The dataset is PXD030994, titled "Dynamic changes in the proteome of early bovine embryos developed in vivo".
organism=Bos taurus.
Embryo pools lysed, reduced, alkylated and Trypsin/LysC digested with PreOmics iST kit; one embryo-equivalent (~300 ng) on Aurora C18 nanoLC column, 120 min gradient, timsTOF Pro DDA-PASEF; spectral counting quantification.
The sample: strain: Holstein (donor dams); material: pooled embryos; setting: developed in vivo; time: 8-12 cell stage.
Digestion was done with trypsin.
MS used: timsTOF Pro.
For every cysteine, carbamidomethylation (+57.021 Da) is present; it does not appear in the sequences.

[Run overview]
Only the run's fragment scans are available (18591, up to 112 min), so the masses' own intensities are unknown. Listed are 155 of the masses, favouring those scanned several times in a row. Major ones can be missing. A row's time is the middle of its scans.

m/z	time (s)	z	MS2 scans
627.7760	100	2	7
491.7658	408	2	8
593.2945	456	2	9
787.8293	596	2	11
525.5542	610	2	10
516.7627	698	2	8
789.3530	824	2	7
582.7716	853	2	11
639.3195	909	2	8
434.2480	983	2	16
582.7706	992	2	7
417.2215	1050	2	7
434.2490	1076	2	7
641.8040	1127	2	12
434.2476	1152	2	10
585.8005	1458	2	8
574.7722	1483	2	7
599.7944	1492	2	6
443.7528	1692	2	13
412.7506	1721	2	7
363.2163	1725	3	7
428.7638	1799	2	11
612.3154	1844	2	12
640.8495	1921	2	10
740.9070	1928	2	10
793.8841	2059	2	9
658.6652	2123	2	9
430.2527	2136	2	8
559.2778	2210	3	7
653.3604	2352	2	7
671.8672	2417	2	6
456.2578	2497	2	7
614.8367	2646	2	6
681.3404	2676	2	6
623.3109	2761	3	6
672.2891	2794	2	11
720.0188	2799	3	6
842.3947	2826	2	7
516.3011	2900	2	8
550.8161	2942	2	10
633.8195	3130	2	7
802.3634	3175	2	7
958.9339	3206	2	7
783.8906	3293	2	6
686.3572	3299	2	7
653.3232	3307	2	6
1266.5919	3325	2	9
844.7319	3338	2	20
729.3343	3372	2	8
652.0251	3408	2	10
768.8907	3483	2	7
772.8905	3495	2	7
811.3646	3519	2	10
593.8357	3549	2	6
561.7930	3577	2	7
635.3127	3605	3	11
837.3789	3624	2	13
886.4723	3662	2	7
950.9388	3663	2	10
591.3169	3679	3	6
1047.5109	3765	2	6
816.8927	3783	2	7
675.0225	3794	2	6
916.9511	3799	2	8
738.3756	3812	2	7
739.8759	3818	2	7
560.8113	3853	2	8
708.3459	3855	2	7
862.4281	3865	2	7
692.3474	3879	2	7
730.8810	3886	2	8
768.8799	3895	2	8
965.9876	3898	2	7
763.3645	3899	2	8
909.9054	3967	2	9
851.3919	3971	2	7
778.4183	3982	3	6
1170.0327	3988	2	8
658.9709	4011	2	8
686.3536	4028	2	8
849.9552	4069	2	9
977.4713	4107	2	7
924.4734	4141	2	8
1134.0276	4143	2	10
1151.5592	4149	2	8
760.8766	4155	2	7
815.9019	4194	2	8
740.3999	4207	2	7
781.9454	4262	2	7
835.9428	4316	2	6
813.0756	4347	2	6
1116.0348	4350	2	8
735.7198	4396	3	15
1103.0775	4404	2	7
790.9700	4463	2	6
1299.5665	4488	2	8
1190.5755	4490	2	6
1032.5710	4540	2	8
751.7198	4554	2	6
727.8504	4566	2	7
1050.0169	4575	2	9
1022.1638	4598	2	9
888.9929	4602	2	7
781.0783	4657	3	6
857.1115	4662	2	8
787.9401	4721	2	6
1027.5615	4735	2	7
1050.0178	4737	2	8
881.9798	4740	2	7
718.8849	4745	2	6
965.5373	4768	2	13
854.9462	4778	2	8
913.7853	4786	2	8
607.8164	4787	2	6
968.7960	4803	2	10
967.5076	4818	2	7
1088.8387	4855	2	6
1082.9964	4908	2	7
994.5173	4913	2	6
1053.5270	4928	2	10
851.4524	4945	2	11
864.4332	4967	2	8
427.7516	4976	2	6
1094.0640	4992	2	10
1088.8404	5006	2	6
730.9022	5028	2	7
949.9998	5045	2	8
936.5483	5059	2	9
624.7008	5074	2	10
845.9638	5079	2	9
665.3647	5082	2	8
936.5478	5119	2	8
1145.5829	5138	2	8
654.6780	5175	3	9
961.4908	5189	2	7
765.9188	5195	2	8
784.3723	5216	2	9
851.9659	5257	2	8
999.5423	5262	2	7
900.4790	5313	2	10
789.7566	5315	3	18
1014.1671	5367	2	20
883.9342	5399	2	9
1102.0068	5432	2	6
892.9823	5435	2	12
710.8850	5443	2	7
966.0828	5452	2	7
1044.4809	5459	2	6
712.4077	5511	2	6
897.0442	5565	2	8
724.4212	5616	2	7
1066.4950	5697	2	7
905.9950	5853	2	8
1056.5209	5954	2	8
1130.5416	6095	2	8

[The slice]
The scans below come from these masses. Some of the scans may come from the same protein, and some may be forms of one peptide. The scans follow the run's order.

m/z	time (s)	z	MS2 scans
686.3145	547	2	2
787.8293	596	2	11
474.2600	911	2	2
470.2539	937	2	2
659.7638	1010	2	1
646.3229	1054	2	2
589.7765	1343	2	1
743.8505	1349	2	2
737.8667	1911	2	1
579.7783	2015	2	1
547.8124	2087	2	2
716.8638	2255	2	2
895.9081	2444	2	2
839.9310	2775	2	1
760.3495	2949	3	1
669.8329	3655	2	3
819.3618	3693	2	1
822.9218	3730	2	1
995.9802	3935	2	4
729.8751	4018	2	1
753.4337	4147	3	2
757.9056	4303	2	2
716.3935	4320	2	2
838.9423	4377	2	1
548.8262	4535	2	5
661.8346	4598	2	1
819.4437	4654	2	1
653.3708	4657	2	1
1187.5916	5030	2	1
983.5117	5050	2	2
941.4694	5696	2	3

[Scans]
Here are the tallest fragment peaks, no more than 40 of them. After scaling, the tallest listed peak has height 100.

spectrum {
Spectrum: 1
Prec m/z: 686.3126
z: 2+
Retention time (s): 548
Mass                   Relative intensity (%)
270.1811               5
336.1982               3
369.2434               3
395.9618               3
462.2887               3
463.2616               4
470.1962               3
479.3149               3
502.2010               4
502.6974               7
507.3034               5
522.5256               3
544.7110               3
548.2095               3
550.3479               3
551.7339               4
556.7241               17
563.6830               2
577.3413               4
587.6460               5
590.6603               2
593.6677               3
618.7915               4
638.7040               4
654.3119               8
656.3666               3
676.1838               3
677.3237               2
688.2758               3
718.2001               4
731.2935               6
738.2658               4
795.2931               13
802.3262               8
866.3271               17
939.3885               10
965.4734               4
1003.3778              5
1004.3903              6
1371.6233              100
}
Assignment: AVVVHAGEDDM(+15.99)GR - 0.90
Peak labels:
y6	738.2658
y7	795.2931
y8	866.3271
y9	1003.3778
y9²⁺	502.2010
y10²⁺	551.7339
b3	270.1811
b4	369.2434
b6	577.3413
y7-CH4SO	731.2935
y8-CH4SO	802.3262
y9-CH4SO	939.3885
y9-CH4SO²⁺	470.1962
p-H2O²⁺	677.3237
p	1371.6233

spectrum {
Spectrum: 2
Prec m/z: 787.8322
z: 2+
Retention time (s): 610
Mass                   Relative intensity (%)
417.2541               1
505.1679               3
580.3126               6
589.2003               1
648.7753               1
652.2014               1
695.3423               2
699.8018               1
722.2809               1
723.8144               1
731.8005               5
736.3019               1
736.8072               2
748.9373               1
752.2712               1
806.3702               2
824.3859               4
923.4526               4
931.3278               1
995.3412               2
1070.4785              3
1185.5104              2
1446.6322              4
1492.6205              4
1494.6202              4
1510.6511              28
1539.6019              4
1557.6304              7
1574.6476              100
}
Assignment: NM(+15.99)QDM(+15.99)VEDYRNK - 0.99
Peak labels:
y3	417.2541
y4	580.3126
y5	695.3423
y6	824.3859
y7	923.4526
y8	1070.4785
y9	1185.5104
b4	505.1679
b5	652.2014
b8	995.3412
y6-H2O	806.3702
y10-NH3²⁺	648.7753
p	1574.6476

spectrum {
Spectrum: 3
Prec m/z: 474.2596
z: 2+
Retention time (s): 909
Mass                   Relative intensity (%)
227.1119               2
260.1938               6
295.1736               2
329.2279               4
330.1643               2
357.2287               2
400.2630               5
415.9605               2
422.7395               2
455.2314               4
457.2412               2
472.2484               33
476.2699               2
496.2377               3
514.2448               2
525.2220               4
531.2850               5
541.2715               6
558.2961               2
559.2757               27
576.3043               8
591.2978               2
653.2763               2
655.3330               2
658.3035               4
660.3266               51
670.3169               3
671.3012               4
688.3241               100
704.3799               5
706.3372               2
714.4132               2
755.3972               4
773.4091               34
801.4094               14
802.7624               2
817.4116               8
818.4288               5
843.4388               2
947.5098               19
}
Assignment: SRLDSELK - 0.99
Peak labels:
y2	260.1938
y4	476.2699
y5	591.2978
y6	704.3799
b3	357.2287
b4	472.2484
b5	559.2757
b6	688.3241
b7	801.4094
b2-NH3	227.1119
b5-H2O	541.2715
b6-H2O	670.3169
b6-NH3	671.3012
a3	329.2279
a5	531.2850
a6	660.3266
a7	773.4091
p	947.5098
int(SEL)	330.1643

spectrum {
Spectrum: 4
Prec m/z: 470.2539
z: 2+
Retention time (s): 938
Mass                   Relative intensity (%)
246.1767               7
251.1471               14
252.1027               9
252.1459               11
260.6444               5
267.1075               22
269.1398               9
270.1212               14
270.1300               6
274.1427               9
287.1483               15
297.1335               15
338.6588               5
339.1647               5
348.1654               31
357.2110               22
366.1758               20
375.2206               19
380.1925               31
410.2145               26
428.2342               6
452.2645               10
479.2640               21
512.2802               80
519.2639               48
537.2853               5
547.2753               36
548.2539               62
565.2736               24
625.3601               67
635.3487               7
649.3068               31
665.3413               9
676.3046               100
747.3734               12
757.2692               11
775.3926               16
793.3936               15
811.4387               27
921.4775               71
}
Assignment: QWLHEVK - 0.99
Peak labels:
y2	246.1767
y3	375.2206
y4	512.2802
y5	625.3601
y6	811.4387
b6	793.3936
y3-H2O	357.2110
b2-H2O	297.1335
b3-H2O	410.2145
b4-H2O	547.2753
b4-NH3	548.2539
b4-H2O²⁺	274.1427
b5-H2O	676.3046
b5-H2O²⁺	338.6588
b6-H2O	775.3926
a2	287.1483
int(LH)	251.1471
int(HE)	267.1075
int(HEV-H2O)	348.1654
int(HEV)	366.1758
int(LHE)	380.1925

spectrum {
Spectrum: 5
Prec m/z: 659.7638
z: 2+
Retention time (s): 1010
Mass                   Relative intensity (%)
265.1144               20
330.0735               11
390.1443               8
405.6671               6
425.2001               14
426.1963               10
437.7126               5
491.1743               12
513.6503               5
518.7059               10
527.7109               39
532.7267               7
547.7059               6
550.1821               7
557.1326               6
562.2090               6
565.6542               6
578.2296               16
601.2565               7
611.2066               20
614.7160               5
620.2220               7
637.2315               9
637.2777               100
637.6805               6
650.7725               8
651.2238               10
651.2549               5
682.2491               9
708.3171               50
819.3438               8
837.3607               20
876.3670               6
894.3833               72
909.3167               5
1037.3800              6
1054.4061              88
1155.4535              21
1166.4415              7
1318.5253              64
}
Assignment: YTCGEAPDYDK - 0.99
Peak labels:
y3	425.2001
y5	637.2777
y6	708.3171
y7	837.3607
y8	894.3833
y9	1054.4061
y9²⁺	527.7109
y10	1155.4535
y10²⁺	578.2296
b2	265.1144
b5	611.2066
b6	682.2491
y7-H2O	819.3438
y8-H2O	876.3670
y9-NH3	1037.3800
y9-H2O²⁺	518.7059
p-NH3²⁺	651.2549
int(PDYD)	491.1743

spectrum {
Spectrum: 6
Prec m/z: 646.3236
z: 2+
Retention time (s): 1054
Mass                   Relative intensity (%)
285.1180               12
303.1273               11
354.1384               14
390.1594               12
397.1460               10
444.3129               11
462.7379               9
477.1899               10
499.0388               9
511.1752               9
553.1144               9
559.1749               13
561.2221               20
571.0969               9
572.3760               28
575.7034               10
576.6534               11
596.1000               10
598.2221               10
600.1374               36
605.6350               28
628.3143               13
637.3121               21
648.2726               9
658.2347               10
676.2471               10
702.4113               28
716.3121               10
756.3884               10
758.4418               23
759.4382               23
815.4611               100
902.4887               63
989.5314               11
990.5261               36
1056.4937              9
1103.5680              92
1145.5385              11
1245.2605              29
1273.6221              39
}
Assignment: TSGGSSGGEGALLAK - 0.99
Peak labels:
y4	444.3129
y6	572.3760
y8	758.4418
y9	815.4611
y10	902.4887
y11	989.5314
y13	1103.5680
b4	303.1273
b5	390.1594
b6	477.1899
b14	1145.5385
b4-H2O	285.1180
b13-H2O	1056.4937
p-H2O²⁺	637.3121

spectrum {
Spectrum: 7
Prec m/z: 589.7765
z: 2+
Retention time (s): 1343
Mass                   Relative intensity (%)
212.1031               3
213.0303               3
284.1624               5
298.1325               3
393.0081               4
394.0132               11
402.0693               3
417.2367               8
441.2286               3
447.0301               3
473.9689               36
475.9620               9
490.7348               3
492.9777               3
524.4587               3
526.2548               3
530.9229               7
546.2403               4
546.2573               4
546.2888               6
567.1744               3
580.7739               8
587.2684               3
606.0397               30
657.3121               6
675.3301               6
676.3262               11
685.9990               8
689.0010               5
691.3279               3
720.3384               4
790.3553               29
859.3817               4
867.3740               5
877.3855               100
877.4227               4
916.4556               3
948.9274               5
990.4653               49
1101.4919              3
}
Assignment: STISDEEIER - 0.99
Peak labels:
y4	546.2888
y5	675.3301
y6	790.3553
y7	877.3855
y8	990.4653
y9²⁺	546.2573
y5-H2O	657.3121
y7-H2O	859.3817
b3-H2O	284.1624
p-H2O²⁺	580.7739

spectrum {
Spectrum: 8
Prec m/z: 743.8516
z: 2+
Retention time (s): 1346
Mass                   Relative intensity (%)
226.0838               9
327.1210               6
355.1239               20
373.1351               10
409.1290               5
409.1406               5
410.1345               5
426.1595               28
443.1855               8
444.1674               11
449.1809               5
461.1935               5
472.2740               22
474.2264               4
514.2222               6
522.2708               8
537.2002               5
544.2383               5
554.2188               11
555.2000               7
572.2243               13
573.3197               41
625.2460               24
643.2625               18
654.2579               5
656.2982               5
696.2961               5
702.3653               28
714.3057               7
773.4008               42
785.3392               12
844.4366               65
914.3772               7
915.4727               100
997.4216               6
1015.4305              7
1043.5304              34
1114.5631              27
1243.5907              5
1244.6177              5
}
Assignment: ENEAQAAAETPEVK - 0.99
Peak labels:
y4	472.2740
y5	573.3197
y6	702.3653
y7	773.4008
y8	844.4366
y9	915.4727
y10	1043.5304
y10²⁺	522.2708
y11	1114.5631
y12	1243.5907
b3	373.1351
b4	444.1674
b5	572.2243
b6	643.2625
b7	714.3057
b8	785.3392
b9	914.3772
b10	1015.4305
b2-H2O	226.0838
b3-H2O	355.1239
b4-H2O	426.1595
b5-H2O	554.2188
b5-NH3	555.2000
b6-H2O	625.2460
b7-H2O	696.2961
b10-H2O	997.4216
int(NEAQ)	443.1855

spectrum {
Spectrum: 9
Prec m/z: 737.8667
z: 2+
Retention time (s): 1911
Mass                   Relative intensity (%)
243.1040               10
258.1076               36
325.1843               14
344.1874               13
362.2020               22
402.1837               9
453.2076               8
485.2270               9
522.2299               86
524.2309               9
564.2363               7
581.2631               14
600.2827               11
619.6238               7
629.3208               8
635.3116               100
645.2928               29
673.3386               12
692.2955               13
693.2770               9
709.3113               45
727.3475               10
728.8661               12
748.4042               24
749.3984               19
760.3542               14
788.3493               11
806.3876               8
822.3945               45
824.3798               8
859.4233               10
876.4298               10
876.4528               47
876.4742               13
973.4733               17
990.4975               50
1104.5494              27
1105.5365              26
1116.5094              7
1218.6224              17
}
Assignment: EQLNNQILCQSK - 0.99
Peak labels:
y3	362.2020
y4	522.2299
y5	635.3116
y6	748.4042
y7	876.4528
y8	990.4975
y9	1104.5494
y11²⁺	673.3386
b2	258.1076
b4	485.2270
b6	727.3475
y3-H2O	344.1874
y7-NH3	859.4233
y8-NH3	973.4733
b5-H2O	581.2631
b6-H2O	709.3113
b7-H2O	822.3945
p-H2O²⁺	728.8661

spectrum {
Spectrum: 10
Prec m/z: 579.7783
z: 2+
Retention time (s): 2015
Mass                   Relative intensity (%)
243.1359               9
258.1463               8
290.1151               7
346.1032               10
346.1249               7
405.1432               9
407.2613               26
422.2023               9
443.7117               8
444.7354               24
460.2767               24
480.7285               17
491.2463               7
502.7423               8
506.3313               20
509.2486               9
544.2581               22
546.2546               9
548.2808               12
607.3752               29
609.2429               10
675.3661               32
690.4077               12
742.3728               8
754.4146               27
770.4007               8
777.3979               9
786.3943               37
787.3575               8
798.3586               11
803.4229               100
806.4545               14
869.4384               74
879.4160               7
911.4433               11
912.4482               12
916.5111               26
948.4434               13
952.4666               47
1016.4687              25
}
Assignment: AAM(+15.99)DM(+15.99)TVFLK - 0.99
Peak labels:
y3	407.2613
y4	506.3313
y5	607.3752
y6	754.4146
y7	869.4384
y8	1016.4687
y9²⁺	544.2581
b3	290.1151
b4	405.1432
b9-CH4SO	948.4434

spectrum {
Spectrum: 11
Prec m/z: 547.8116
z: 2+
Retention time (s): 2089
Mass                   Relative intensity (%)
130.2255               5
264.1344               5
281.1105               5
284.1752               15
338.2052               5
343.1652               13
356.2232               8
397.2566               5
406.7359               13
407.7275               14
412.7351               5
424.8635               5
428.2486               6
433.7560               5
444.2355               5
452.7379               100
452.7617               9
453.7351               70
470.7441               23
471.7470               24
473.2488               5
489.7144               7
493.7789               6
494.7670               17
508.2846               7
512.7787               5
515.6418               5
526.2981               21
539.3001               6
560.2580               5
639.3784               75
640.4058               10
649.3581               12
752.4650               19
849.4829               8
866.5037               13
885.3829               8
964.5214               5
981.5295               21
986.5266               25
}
Assignment: LDNIIEIHK - 0.99
Peak labels:
y2	284.1752
y3	397.2566
y4	526.2981
y5	639.3784
y6	752.4650
y7	866.5037
y7²⁺	433.7560
y8	981.5295
b3	343.1652
y4-H2O	508.2846
y7-NH3	849.4829
y8-NH3	964.5214
p-NH3²⁺	539.3001

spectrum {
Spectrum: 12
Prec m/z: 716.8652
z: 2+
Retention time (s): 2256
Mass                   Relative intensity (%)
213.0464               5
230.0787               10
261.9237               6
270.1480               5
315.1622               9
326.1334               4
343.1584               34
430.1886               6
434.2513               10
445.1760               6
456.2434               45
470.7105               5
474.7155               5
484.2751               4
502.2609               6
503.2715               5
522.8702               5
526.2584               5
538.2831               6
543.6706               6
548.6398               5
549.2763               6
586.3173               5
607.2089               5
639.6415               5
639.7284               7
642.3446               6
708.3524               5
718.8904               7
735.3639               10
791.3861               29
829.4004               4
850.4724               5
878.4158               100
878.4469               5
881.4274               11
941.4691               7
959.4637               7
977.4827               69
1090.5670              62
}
Assignment: DNILVSGNADSTVK - 0.90
Peak labels:
y8	791.3861
y9	878.4158
y10	977.4827
y11	1090.5670
b2	230.0787
b3	343.1584
b4	456.2434
b6	642.3446
y10-H2O	959.4637
b2-NH3	213.0464
b3-NH3	326.1334
b5-NH3	538.2831
a3	315.1622
p-NH3²⁺	708.3524

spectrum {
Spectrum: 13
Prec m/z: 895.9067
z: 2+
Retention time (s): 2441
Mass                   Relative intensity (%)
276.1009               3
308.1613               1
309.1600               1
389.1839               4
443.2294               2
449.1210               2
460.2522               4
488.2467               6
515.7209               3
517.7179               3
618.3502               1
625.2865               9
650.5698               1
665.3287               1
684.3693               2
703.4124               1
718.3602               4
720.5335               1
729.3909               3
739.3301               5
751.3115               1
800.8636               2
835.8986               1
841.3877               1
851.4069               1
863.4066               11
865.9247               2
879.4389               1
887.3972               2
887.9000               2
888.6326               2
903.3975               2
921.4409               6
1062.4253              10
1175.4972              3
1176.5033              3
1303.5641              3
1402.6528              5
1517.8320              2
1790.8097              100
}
Assignment: M(+15.99)QLVQLCYNPDHEK - 0.99
Peak labels:
y5	625.2865
y6	739.3301
y8	1062.4253
y9	1175.4972
y10	1303.5641
y11	1402.6528
b2	276.1009
b3	389.1839
b4	488.2467
b6	729.3909
a4	460.2522
p-NH3²⁺	887.3972
p	1790.8097
p-NH3²⁺ 13C	887.9000
y9 13C	1176.5033

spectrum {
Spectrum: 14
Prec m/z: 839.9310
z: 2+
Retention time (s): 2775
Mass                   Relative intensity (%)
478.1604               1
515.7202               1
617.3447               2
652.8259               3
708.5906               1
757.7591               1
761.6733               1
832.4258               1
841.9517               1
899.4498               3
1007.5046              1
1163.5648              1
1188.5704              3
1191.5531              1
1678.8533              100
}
Assignment: VRALEESNYELEVK - 0.90
Peak labels:
y5	617.3447
b8	899.4498
b10	1191.5531
b11²⁺	652.8259
a10	1163.5648

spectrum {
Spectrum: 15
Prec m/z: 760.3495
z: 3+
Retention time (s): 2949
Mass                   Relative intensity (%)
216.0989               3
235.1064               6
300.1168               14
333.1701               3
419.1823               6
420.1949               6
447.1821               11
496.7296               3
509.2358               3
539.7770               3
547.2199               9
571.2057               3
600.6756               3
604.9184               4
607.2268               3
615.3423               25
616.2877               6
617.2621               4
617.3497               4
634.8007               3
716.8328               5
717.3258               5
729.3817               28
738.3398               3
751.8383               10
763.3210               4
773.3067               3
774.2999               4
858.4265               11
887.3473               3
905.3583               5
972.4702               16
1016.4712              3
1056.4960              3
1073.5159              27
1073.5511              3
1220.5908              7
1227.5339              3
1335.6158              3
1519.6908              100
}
Assignment: unassigned

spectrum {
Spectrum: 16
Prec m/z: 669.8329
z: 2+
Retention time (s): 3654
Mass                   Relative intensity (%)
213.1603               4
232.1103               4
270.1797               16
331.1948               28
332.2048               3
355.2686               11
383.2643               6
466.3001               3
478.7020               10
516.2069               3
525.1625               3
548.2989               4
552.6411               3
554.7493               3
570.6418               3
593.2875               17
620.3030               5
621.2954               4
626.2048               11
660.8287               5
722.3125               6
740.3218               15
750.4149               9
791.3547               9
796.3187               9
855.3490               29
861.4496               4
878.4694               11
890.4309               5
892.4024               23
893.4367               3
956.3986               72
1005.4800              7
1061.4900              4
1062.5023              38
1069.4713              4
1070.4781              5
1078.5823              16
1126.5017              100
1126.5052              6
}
Assignment: VLGITDM(+15.99)FDPSK - 0.99
Peak labels:
y3	331.1948
y5	593.2875
y6	740.3218
y7	855.3490
y8	956.3986
y8²⁺	478.7020
y9	1069.4713
y10	1126.5052
y11²⁺	620.3030
b2	213.1603
b3	270.1797
b4	383.2643
b8	893.4367
y6-H2O	722.3125
y7-CH4SO	791.3547
y8-CH4SO	892.4024
y9-CH4SO	1005.4800
y10-CH4SO	1062.5023
y10-H2O²⁺	554.7493
b5-H2O	466.3001
a4	355.2686
p-H2O²⁺	660.8287
int(DM(+15.99)FD)	525.1625

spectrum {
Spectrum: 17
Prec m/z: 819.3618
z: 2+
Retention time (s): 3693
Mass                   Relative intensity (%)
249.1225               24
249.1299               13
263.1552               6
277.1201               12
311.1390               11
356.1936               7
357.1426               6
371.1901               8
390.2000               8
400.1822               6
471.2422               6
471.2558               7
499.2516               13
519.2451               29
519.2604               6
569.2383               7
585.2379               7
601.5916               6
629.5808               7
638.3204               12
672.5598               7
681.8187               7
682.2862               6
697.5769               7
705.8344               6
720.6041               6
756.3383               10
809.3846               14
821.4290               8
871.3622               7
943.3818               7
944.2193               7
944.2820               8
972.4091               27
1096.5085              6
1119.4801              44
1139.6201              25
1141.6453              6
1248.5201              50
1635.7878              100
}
Assignment: M(+31.99)LLEFTDTSYEEK - 0.90
Peak labels:
y6	756.3383
y7	871.3622
y8	972.4091
y9	1119.4801
y10	1248.5201
b2	277.1201
b3	390.2000
b4	519.2451
a2	249.1225

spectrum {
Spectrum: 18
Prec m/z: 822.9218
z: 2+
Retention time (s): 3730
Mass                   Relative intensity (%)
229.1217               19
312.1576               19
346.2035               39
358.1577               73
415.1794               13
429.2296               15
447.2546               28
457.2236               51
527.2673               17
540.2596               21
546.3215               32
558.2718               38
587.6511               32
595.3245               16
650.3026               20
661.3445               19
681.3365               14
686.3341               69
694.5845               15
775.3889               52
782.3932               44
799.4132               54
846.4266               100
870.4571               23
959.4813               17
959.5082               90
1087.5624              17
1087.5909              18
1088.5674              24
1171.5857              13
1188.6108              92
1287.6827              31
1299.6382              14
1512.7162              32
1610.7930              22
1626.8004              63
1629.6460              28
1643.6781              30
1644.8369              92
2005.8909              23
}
Assignment: LDEVTQLANDVTAQK - 0.99
Peak labels:
y3	346.2035
y4	447.2546
y5	546.3215
y6	661.3445
y7	775.3889
y8	846.4266
y9	959.5082
y10	1087.5624
y11	1188.6108
y12	1287.6827
b3	358.1577
b4	457.2236
b5	558.2718
b6	686.3341
b7	799.4132
b8	870.4571
b12	1299.6382
y11-NH3	1171.5857
b5-H2O	540.2596
b7-NH3	782.3932
a4	429.2296
p	1644.8369
y10 13C	1088.5674

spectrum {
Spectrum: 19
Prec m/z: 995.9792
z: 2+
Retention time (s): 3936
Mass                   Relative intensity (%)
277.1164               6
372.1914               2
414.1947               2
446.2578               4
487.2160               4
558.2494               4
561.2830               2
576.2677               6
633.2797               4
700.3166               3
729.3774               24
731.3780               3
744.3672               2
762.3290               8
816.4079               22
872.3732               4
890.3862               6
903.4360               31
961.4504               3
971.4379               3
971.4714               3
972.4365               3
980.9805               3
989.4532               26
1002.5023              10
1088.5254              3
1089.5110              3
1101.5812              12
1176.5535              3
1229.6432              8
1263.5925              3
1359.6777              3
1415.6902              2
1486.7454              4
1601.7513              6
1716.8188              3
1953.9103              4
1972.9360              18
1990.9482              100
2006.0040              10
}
Assignment: EFLDAGEQVVSSPADVAEK - 0.99
Peak labels:
y4	446.2578
y5	561.2830
y7	729.3774
y8	816.4079
y9	903.4360
y10	1002.5023
y11	1101.5812
y12	1229.6432
y14	1415.6902
y15	1486.7454
y16	1601.7513
b2	277.1164
b5	576.2677
b6	633.2797
b7	762.3290
b8	890.3862
b9	989.4532
b10	1088.5254
b3-H2O	372.1914
b4-H2O	487.2160
b5-H2O	558.2494
b8-H2O	872.3732
b9-H2O	971.4379
b9-NH3	972.4365
p	1990.9482
int(GEQV)	414.1947

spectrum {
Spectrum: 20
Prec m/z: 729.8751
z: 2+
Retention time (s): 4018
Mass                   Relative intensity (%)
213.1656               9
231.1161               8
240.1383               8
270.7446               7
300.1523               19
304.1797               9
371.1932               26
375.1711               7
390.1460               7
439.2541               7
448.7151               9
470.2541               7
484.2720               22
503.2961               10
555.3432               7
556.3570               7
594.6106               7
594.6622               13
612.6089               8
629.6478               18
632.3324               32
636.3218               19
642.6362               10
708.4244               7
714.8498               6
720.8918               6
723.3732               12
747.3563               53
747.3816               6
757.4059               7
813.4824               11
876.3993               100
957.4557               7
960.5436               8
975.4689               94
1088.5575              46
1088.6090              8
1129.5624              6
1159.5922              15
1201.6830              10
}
Assignment: GLEAIVEDEVTQR - 0.99
Peak labels:
y4	503.2961
y5	632.3324
y6	747.3563
y7	876.3993
y8	975.4689
y9	1088.5575
y10	1159.5922
b3	300.1523
b4	371.1932
b5	484.2720
y8-H2O	957.4557

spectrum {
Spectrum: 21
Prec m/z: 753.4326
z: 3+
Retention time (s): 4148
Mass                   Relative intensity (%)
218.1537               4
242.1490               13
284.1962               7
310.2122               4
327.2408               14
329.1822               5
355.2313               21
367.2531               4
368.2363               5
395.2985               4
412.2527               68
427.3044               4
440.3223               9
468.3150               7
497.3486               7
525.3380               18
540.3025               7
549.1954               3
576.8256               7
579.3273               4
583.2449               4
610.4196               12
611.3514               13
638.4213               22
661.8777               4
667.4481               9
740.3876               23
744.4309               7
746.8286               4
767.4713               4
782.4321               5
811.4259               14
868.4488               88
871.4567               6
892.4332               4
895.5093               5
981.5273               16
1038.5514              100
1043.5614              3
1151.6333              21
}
Assignment: no confident match

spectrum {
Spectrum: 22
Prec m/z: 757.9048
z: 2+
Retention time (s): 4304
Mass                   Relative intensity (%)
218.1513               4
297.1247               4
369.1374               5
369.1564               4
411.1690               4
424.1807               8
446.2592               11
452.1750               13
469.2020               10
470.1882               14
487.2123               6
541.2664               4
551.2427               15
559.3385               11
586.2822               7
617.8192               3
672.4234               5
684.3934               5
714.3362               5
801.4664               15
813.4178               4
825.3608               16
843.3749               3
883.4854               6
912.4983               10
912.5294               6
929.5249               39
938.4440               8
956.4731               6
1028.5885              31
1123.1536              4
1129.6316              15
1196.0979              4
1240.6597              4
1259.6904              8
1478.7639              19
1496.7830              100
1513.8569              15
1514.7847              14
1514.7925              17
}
Assignment: QGAETVQELLEVAK - 0.99
Peak labels:
y2	218.1513
y4	446.2592
y5	559.3385
y6	672.4234
y7	801.4664
y8	929.5249
y9	1028.5885
y10	1129.6316
b5	487.2123
b6	586.2822
b7	714.3362
b8	843.3749
b9	956.4731
y8-NH3	912.4983
y11-H2O	1240.6597
b4-NH3	369.1374
b5-H2O	469.2020
b5-NH3	470.1882
b8-H2O	825.3608
b9-H2O	938.4440
p	1514.7925

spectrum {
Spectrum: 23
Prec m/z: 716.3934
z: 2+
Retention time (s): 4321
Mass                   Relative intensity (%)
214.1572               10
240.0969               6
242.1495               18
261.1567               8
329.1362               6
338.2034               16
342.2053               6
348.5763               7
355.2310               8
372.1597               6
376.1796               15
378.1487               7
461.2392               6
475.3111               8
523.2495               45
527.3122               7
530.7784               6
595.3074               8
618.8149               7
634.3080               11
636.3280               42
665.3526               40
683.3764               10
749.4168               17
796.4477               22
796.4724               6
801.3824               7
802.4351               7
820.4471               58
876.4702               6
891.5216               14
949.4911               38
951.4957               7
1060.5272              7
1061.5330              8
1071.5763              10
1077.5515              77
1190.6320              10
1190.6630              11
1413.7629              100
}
Assignment: QLIQEALIFDNK - 0.99
Peak labels:
y2	261.1567
y3	376.1796
y4	523.2495
y5	636.3280
y6	749.4168
y7	820.4471
y8	949.4911
y9	1077.5515
y10	1190.6320
b2	242.1495
b3	355.2310
b6	683.3764
b7	796.4477
y7-H2O	802.4351
y9-NH3	1060.5272
b3-NH3	338.2034
b5-NH3	595.3074
b6-H2O	665.3526
b8-H2O	891.5216
a2	214.1572
y9-NH3 13C	1061.5330

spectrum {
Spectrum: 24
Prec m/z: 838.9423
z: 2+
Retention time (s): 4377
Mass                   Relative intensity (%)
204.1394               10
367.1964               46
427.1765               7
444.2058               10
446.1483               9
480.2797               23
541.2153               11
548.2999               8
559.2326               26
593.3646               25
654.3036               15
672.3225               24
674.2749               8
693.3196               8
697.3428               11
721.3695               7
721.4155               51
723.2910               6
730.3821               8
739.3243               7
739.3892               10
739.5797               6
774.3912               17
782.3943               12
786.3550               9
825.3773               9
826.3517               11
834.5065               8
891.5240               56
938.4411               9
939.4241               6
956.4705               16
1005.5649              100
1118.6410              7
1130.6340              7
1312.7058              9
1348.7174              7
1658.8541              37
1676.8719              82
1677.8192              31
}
Assignment: LSQDDINGIQLLYGK - 0.99
Peak labels:
y3	367.1964
y4	480.2797
y5	593.3646
y6	721.4155
y7	834.5065
y8	891.5240
y9	1005.5649
y10	1118.6410
y12	1348.7174
y14²⁺	782.3943
b4	444.2058
b5	559.2326
b6	672.3225
b7	786.3550
b9	956.4705
y13-NH3²⁺	730.3821
b4-NH3	427.1765
b5-H2O	541.2153
b6-H2O	654.3036
b8-H2O	825.3773
b8-NH3	826.3517
b9-H2O	938.4411
b9-NH3	939.4241
p	1676.8719
int(SQDD)	446.1483

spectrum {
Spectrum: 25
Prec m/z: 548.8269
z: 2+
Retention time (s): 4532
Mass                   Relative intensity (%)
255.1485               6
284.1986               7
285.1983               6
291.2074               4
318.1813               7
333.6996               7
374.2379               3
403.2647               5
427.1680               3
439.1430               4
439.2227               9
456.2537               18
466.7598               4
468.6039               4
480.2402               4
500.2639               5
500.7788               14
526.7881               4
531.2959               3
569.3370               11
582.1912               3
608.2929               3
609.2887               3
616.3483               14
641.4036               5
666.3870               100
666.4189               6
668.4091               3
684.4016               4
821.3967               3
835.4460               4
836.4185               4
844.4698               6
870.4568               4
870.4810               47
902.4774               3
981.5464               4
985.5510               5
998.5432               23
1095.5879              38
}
Assignment: LLGFPLPSPR - 0.99
Peak labels:
y4	456.2537
y5	569.3370
y6	666.3870
y6²⁺	333.6996
y8	870.4810
b3	284.1986
b6	641.4036
y2-NH3	255.1485
y4-NH3	439.2227
int(LGF)	318.1813

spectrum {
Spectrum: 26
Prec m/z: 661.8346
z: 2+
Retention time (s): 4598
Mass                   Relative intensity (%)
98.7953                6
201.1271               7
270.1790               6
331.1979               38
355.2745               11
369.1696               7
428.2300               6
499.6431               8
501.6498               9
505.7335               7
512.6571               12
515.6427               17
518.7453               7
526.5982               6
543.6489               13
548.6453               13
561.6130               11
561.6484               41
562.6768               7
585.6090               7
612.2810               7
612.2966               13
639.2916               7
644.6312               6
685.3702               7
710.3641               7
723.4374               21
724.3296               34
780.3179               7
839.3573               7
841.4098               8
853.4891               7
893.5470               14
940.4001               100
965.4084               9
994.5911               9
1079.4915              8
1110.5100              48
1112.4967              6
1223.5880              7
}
Relative to scan 16, the neutral mass is about 16.00 Da lighter. Recurring here: scan 16's b3 and y3. Moved by the same mass, divided by the ion's charge: scan 16's y6 to 724.3296, y7 to 839.3573, y8 to 940.4001, y10 to 1110.5100, y11²⁺ to 612.2966.
Assignment: VLGITDMFDPSK - 0.99
Peak labels:
y3	331.1979
y6	724.3296
y7	839.3573
y8	940.4001
y10	1110.5100
y11	1223.5880
y11²⁺	612.2966
b3	270.1790

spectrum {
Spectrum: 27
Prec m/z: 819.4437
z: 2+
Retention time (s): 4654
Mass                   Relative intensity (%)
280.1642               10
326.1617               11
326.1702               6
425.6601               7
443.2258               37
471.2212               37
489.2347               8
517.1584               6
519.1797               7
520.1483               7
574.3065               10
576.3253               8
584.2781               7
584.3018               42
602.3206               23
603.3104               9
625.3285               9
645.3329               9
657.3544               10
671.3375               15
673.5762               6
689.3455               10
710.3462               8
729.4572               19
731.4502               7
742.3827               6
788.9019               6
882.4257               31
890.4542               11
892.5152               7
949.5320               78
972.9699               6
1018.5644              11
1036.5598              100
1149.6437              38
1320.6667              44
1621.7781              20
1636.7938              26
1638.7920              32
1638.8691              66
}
Assignment: EPVYLSGYGVELAIK - 0.90
Peak labels:
y7	729.4572
y8	892.5152
y9	949.5320
y10	1036.5598
y11	1149.6437
b3	326.1702
b4	489.2347
b5	602.3206
b6	689.3455
y10-H2O	1018.5644
b4-H2O	471.2212
b5-H2O	584.3018
b6-H2O	671.3375

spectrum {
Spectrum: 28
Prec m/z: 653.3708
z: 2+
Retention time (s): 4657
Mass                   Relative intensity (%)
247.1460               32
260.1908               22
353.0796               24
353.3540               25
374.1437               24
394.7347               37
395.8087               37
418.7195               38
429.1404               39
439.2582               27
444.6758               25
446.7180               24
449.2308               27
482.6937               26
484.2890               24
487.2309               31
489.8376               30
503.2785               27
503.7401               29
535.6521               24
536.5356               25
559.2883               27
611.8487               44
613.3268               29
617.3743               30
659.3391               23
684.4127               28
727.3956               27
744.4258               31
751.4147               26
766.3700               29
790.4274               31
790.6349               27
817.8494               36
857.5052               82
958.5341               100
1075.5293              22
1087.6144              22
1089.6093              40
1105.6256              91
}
Assignment: SIFTLQIQDLK - 0.90
Peak labels:
y4	503.2785
y6	744.4258
y7	857.5052
y9	1105.6256
b4	449.2308
y6-NH3	727.3956
y9-H2O	1087.6144

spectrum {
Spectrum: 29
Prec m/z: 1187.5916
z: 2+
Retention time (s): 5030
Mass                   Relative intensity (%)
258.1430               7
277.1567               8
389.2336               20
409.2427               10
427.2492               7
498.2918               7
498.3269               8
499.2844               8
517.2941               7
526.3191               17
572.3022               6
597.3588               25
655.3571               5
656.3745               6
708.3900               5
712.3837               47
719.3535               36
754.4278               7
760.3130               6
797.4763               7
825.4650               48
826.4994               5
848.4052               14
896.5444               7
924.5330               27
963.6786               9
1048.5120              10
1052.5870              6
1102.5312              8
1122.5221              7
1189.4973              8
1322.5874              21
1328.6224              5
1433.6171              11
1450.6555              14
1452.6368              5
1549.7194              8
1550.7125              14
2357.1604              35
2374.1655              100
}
Assignment: AVELLADIVQNCSLEDSQIEK - 0.99
Peak labels:
y3	389.2336
y4	517.2941
y6	719.3535
y7	848.4052
y9	1048.5120
y11	1322.5874
y12	1450.6555
y13	1549.7194
y19²⁺	1102.5312
b5	526.3191
b6	597.3588
b7	712.3837
b8	825.4650
b9	924.5330
b10	1052.5870
y2-H2O	258.1430
y4-H2O	499.2844
y12-NH3	1433.6171
a5	498.3269
a8	797.4763
a9	896.5444
p	2374.1655
y13 13C	1550.7125

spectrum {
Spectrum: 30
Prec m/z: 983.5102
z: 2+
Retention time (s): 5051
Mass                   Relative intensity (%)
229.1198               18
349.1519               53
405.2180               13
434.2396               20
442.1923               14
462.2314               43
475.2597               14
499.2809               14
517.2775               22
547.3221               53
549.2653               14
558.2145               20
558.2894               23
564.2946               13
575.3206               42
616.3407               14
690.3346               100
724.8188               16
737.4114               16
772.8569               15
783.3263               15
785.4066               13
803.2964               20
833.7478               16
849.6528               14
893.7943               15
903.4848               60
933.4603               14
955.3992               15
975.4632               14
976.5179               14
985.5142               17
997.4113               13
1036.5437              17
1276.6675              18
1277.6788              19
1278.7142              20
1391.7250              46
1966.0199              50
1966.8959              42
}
Assignment: GYQLLDPYLTVSVDQVR - 0.90
Peak labels:
y4	517.2775
y5	616.3407
y8	903.4848
y11	1276.6675
y12	1391.7250
b3	349.1519
b4	462.2314
b5	575.3206
b6	690.3346
y7-NH3	785.4066
b5-NH3	558.2894
a4	434.2396
a5	547.3221
p	1966.0199
int(LD)	229.1198
y11 13C	1277.6788

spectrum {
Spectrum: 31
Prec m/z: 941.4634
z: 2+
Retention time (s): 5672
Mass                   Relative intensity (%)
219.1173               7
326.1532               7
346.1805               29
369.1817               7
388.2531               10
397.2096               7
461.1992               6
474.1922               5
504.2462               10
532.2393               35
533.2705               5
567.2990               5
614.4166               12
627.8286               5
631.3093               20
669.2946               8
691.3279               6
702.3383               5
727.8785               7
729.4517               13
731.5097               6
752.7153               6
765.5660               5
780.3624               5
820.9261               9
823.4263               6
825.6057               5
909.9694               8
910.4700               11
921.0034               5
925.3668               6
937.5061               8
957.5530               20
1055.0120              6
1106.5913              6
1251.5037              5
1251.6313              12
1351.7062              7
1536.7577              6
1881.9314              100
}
Assignment: unassigned

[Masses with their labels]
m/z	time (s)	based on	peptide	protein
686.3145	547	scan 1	AVVVHAGEDDM(+15.99)GR	SOD3
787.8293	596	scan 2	NM(+15.99)QDM(+15.99)VEDYRNK	KRT1 of Homo sapiens (or a close relative), a contaminant
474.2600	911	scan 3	SRLDSELK	KRT1 of Homo sapiens (or a close relative), a contaminant
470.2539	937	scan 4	QWLHEVK	GOT2
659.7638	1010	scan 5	YTCGEAPDYDK	GSTM3
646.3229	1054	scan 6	TSGGSSGGEGALLAK	Fatty-acid amide hydrolase 1 (A0AAA9TE34)
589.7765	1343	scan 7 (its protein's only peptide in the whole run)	STISDEEIER	CHMP2B (rests on one peptide)
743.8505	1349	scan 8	ENEAQAAAETPEVK	BASP1
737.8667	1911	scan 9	EQLNNQILCQSK	MYO5B
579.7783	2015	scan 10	AAM(+15.99)DM(+15.99)TVFLK	MYO5B
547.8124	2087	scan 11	LDNIIEIHK	AMACR
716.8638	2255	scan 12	DNILVSGNADSTVK	FBXW7
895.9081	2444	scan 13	M(+15.99)QLVQLCYNPDHEK	GSTM3
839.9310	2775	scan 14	VRALEESNYELEVK	KRT10 (or a close relative)
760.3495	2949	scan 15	no label	-
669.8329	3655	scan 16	VLGITDM(+15.99)FDPSK	SERPINE2
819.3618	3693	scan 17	M(+31.99)LLEFTDTSYEEK	GSTM3
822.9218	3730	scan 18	LDEVTQLANDVTAQK	MYH15
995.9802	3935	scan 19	EFLDAGEQVVSSPADVAEK	HIBADH
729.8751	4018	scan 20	GLEAIVEDEVTQR	GPAT3
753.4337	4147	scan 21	no label	-
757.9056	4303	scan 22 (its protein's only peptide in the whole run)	QGAETVQELLEVAK	ENTPD5 (rests on one peptide)
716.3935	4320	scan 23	QLIQEALIFDNK	ACTN4 (or a close relative)
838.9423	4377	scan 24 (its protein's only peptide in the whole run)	LSQDDINGIQLLYGK	MMP7 (rests on one peptide)
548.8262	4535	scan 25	LLGFPLPSPR	OOEP
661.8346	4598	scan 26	VLGITDMFDPSK	SERPINE2
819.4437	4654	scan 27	EPVYLSGYGVELAIK	UGGT1
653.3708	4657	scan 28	SIFTLQIQDLK	MYH15
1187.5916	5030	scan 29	AVELLADIVQNCSLEDSQIEK	UQCRC1
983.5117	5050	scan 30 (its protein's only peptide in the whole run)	GYQLLDPYLTVSVDQVR	PRKCH (rests on one peptide)
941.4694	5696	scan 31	no label	-

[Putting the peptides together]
- Scans 2 and 3: 2 peptides of Keratin, type II cytoskeletal 1 (KRT1, P04264, Homo sapiens), a common contaminant. These scans cover residues 250-269 of its 644 residues.
- Scans 5, 13 and 17: 3 peptides of Glutathione S-transferase (GSTM3, Q2KIV8). These scans cover residues 23-35, 37-47 and 113-126 of its 225 residues.
- Scans 9 and 10: 2 peptides of Unconventional myosin-Vb (MYO5B, A0A3Q1MKF2). These scans cover residues 1028-1039 and 1136-1145 of its 1846 residues.
- Scans 18 and 28: 2 peptides of Myosin heavy chain 15 (MYH15, A0A3Q1LL07). These scans cover residues 1256-1270 and 1299-1309 of its 1927 residues.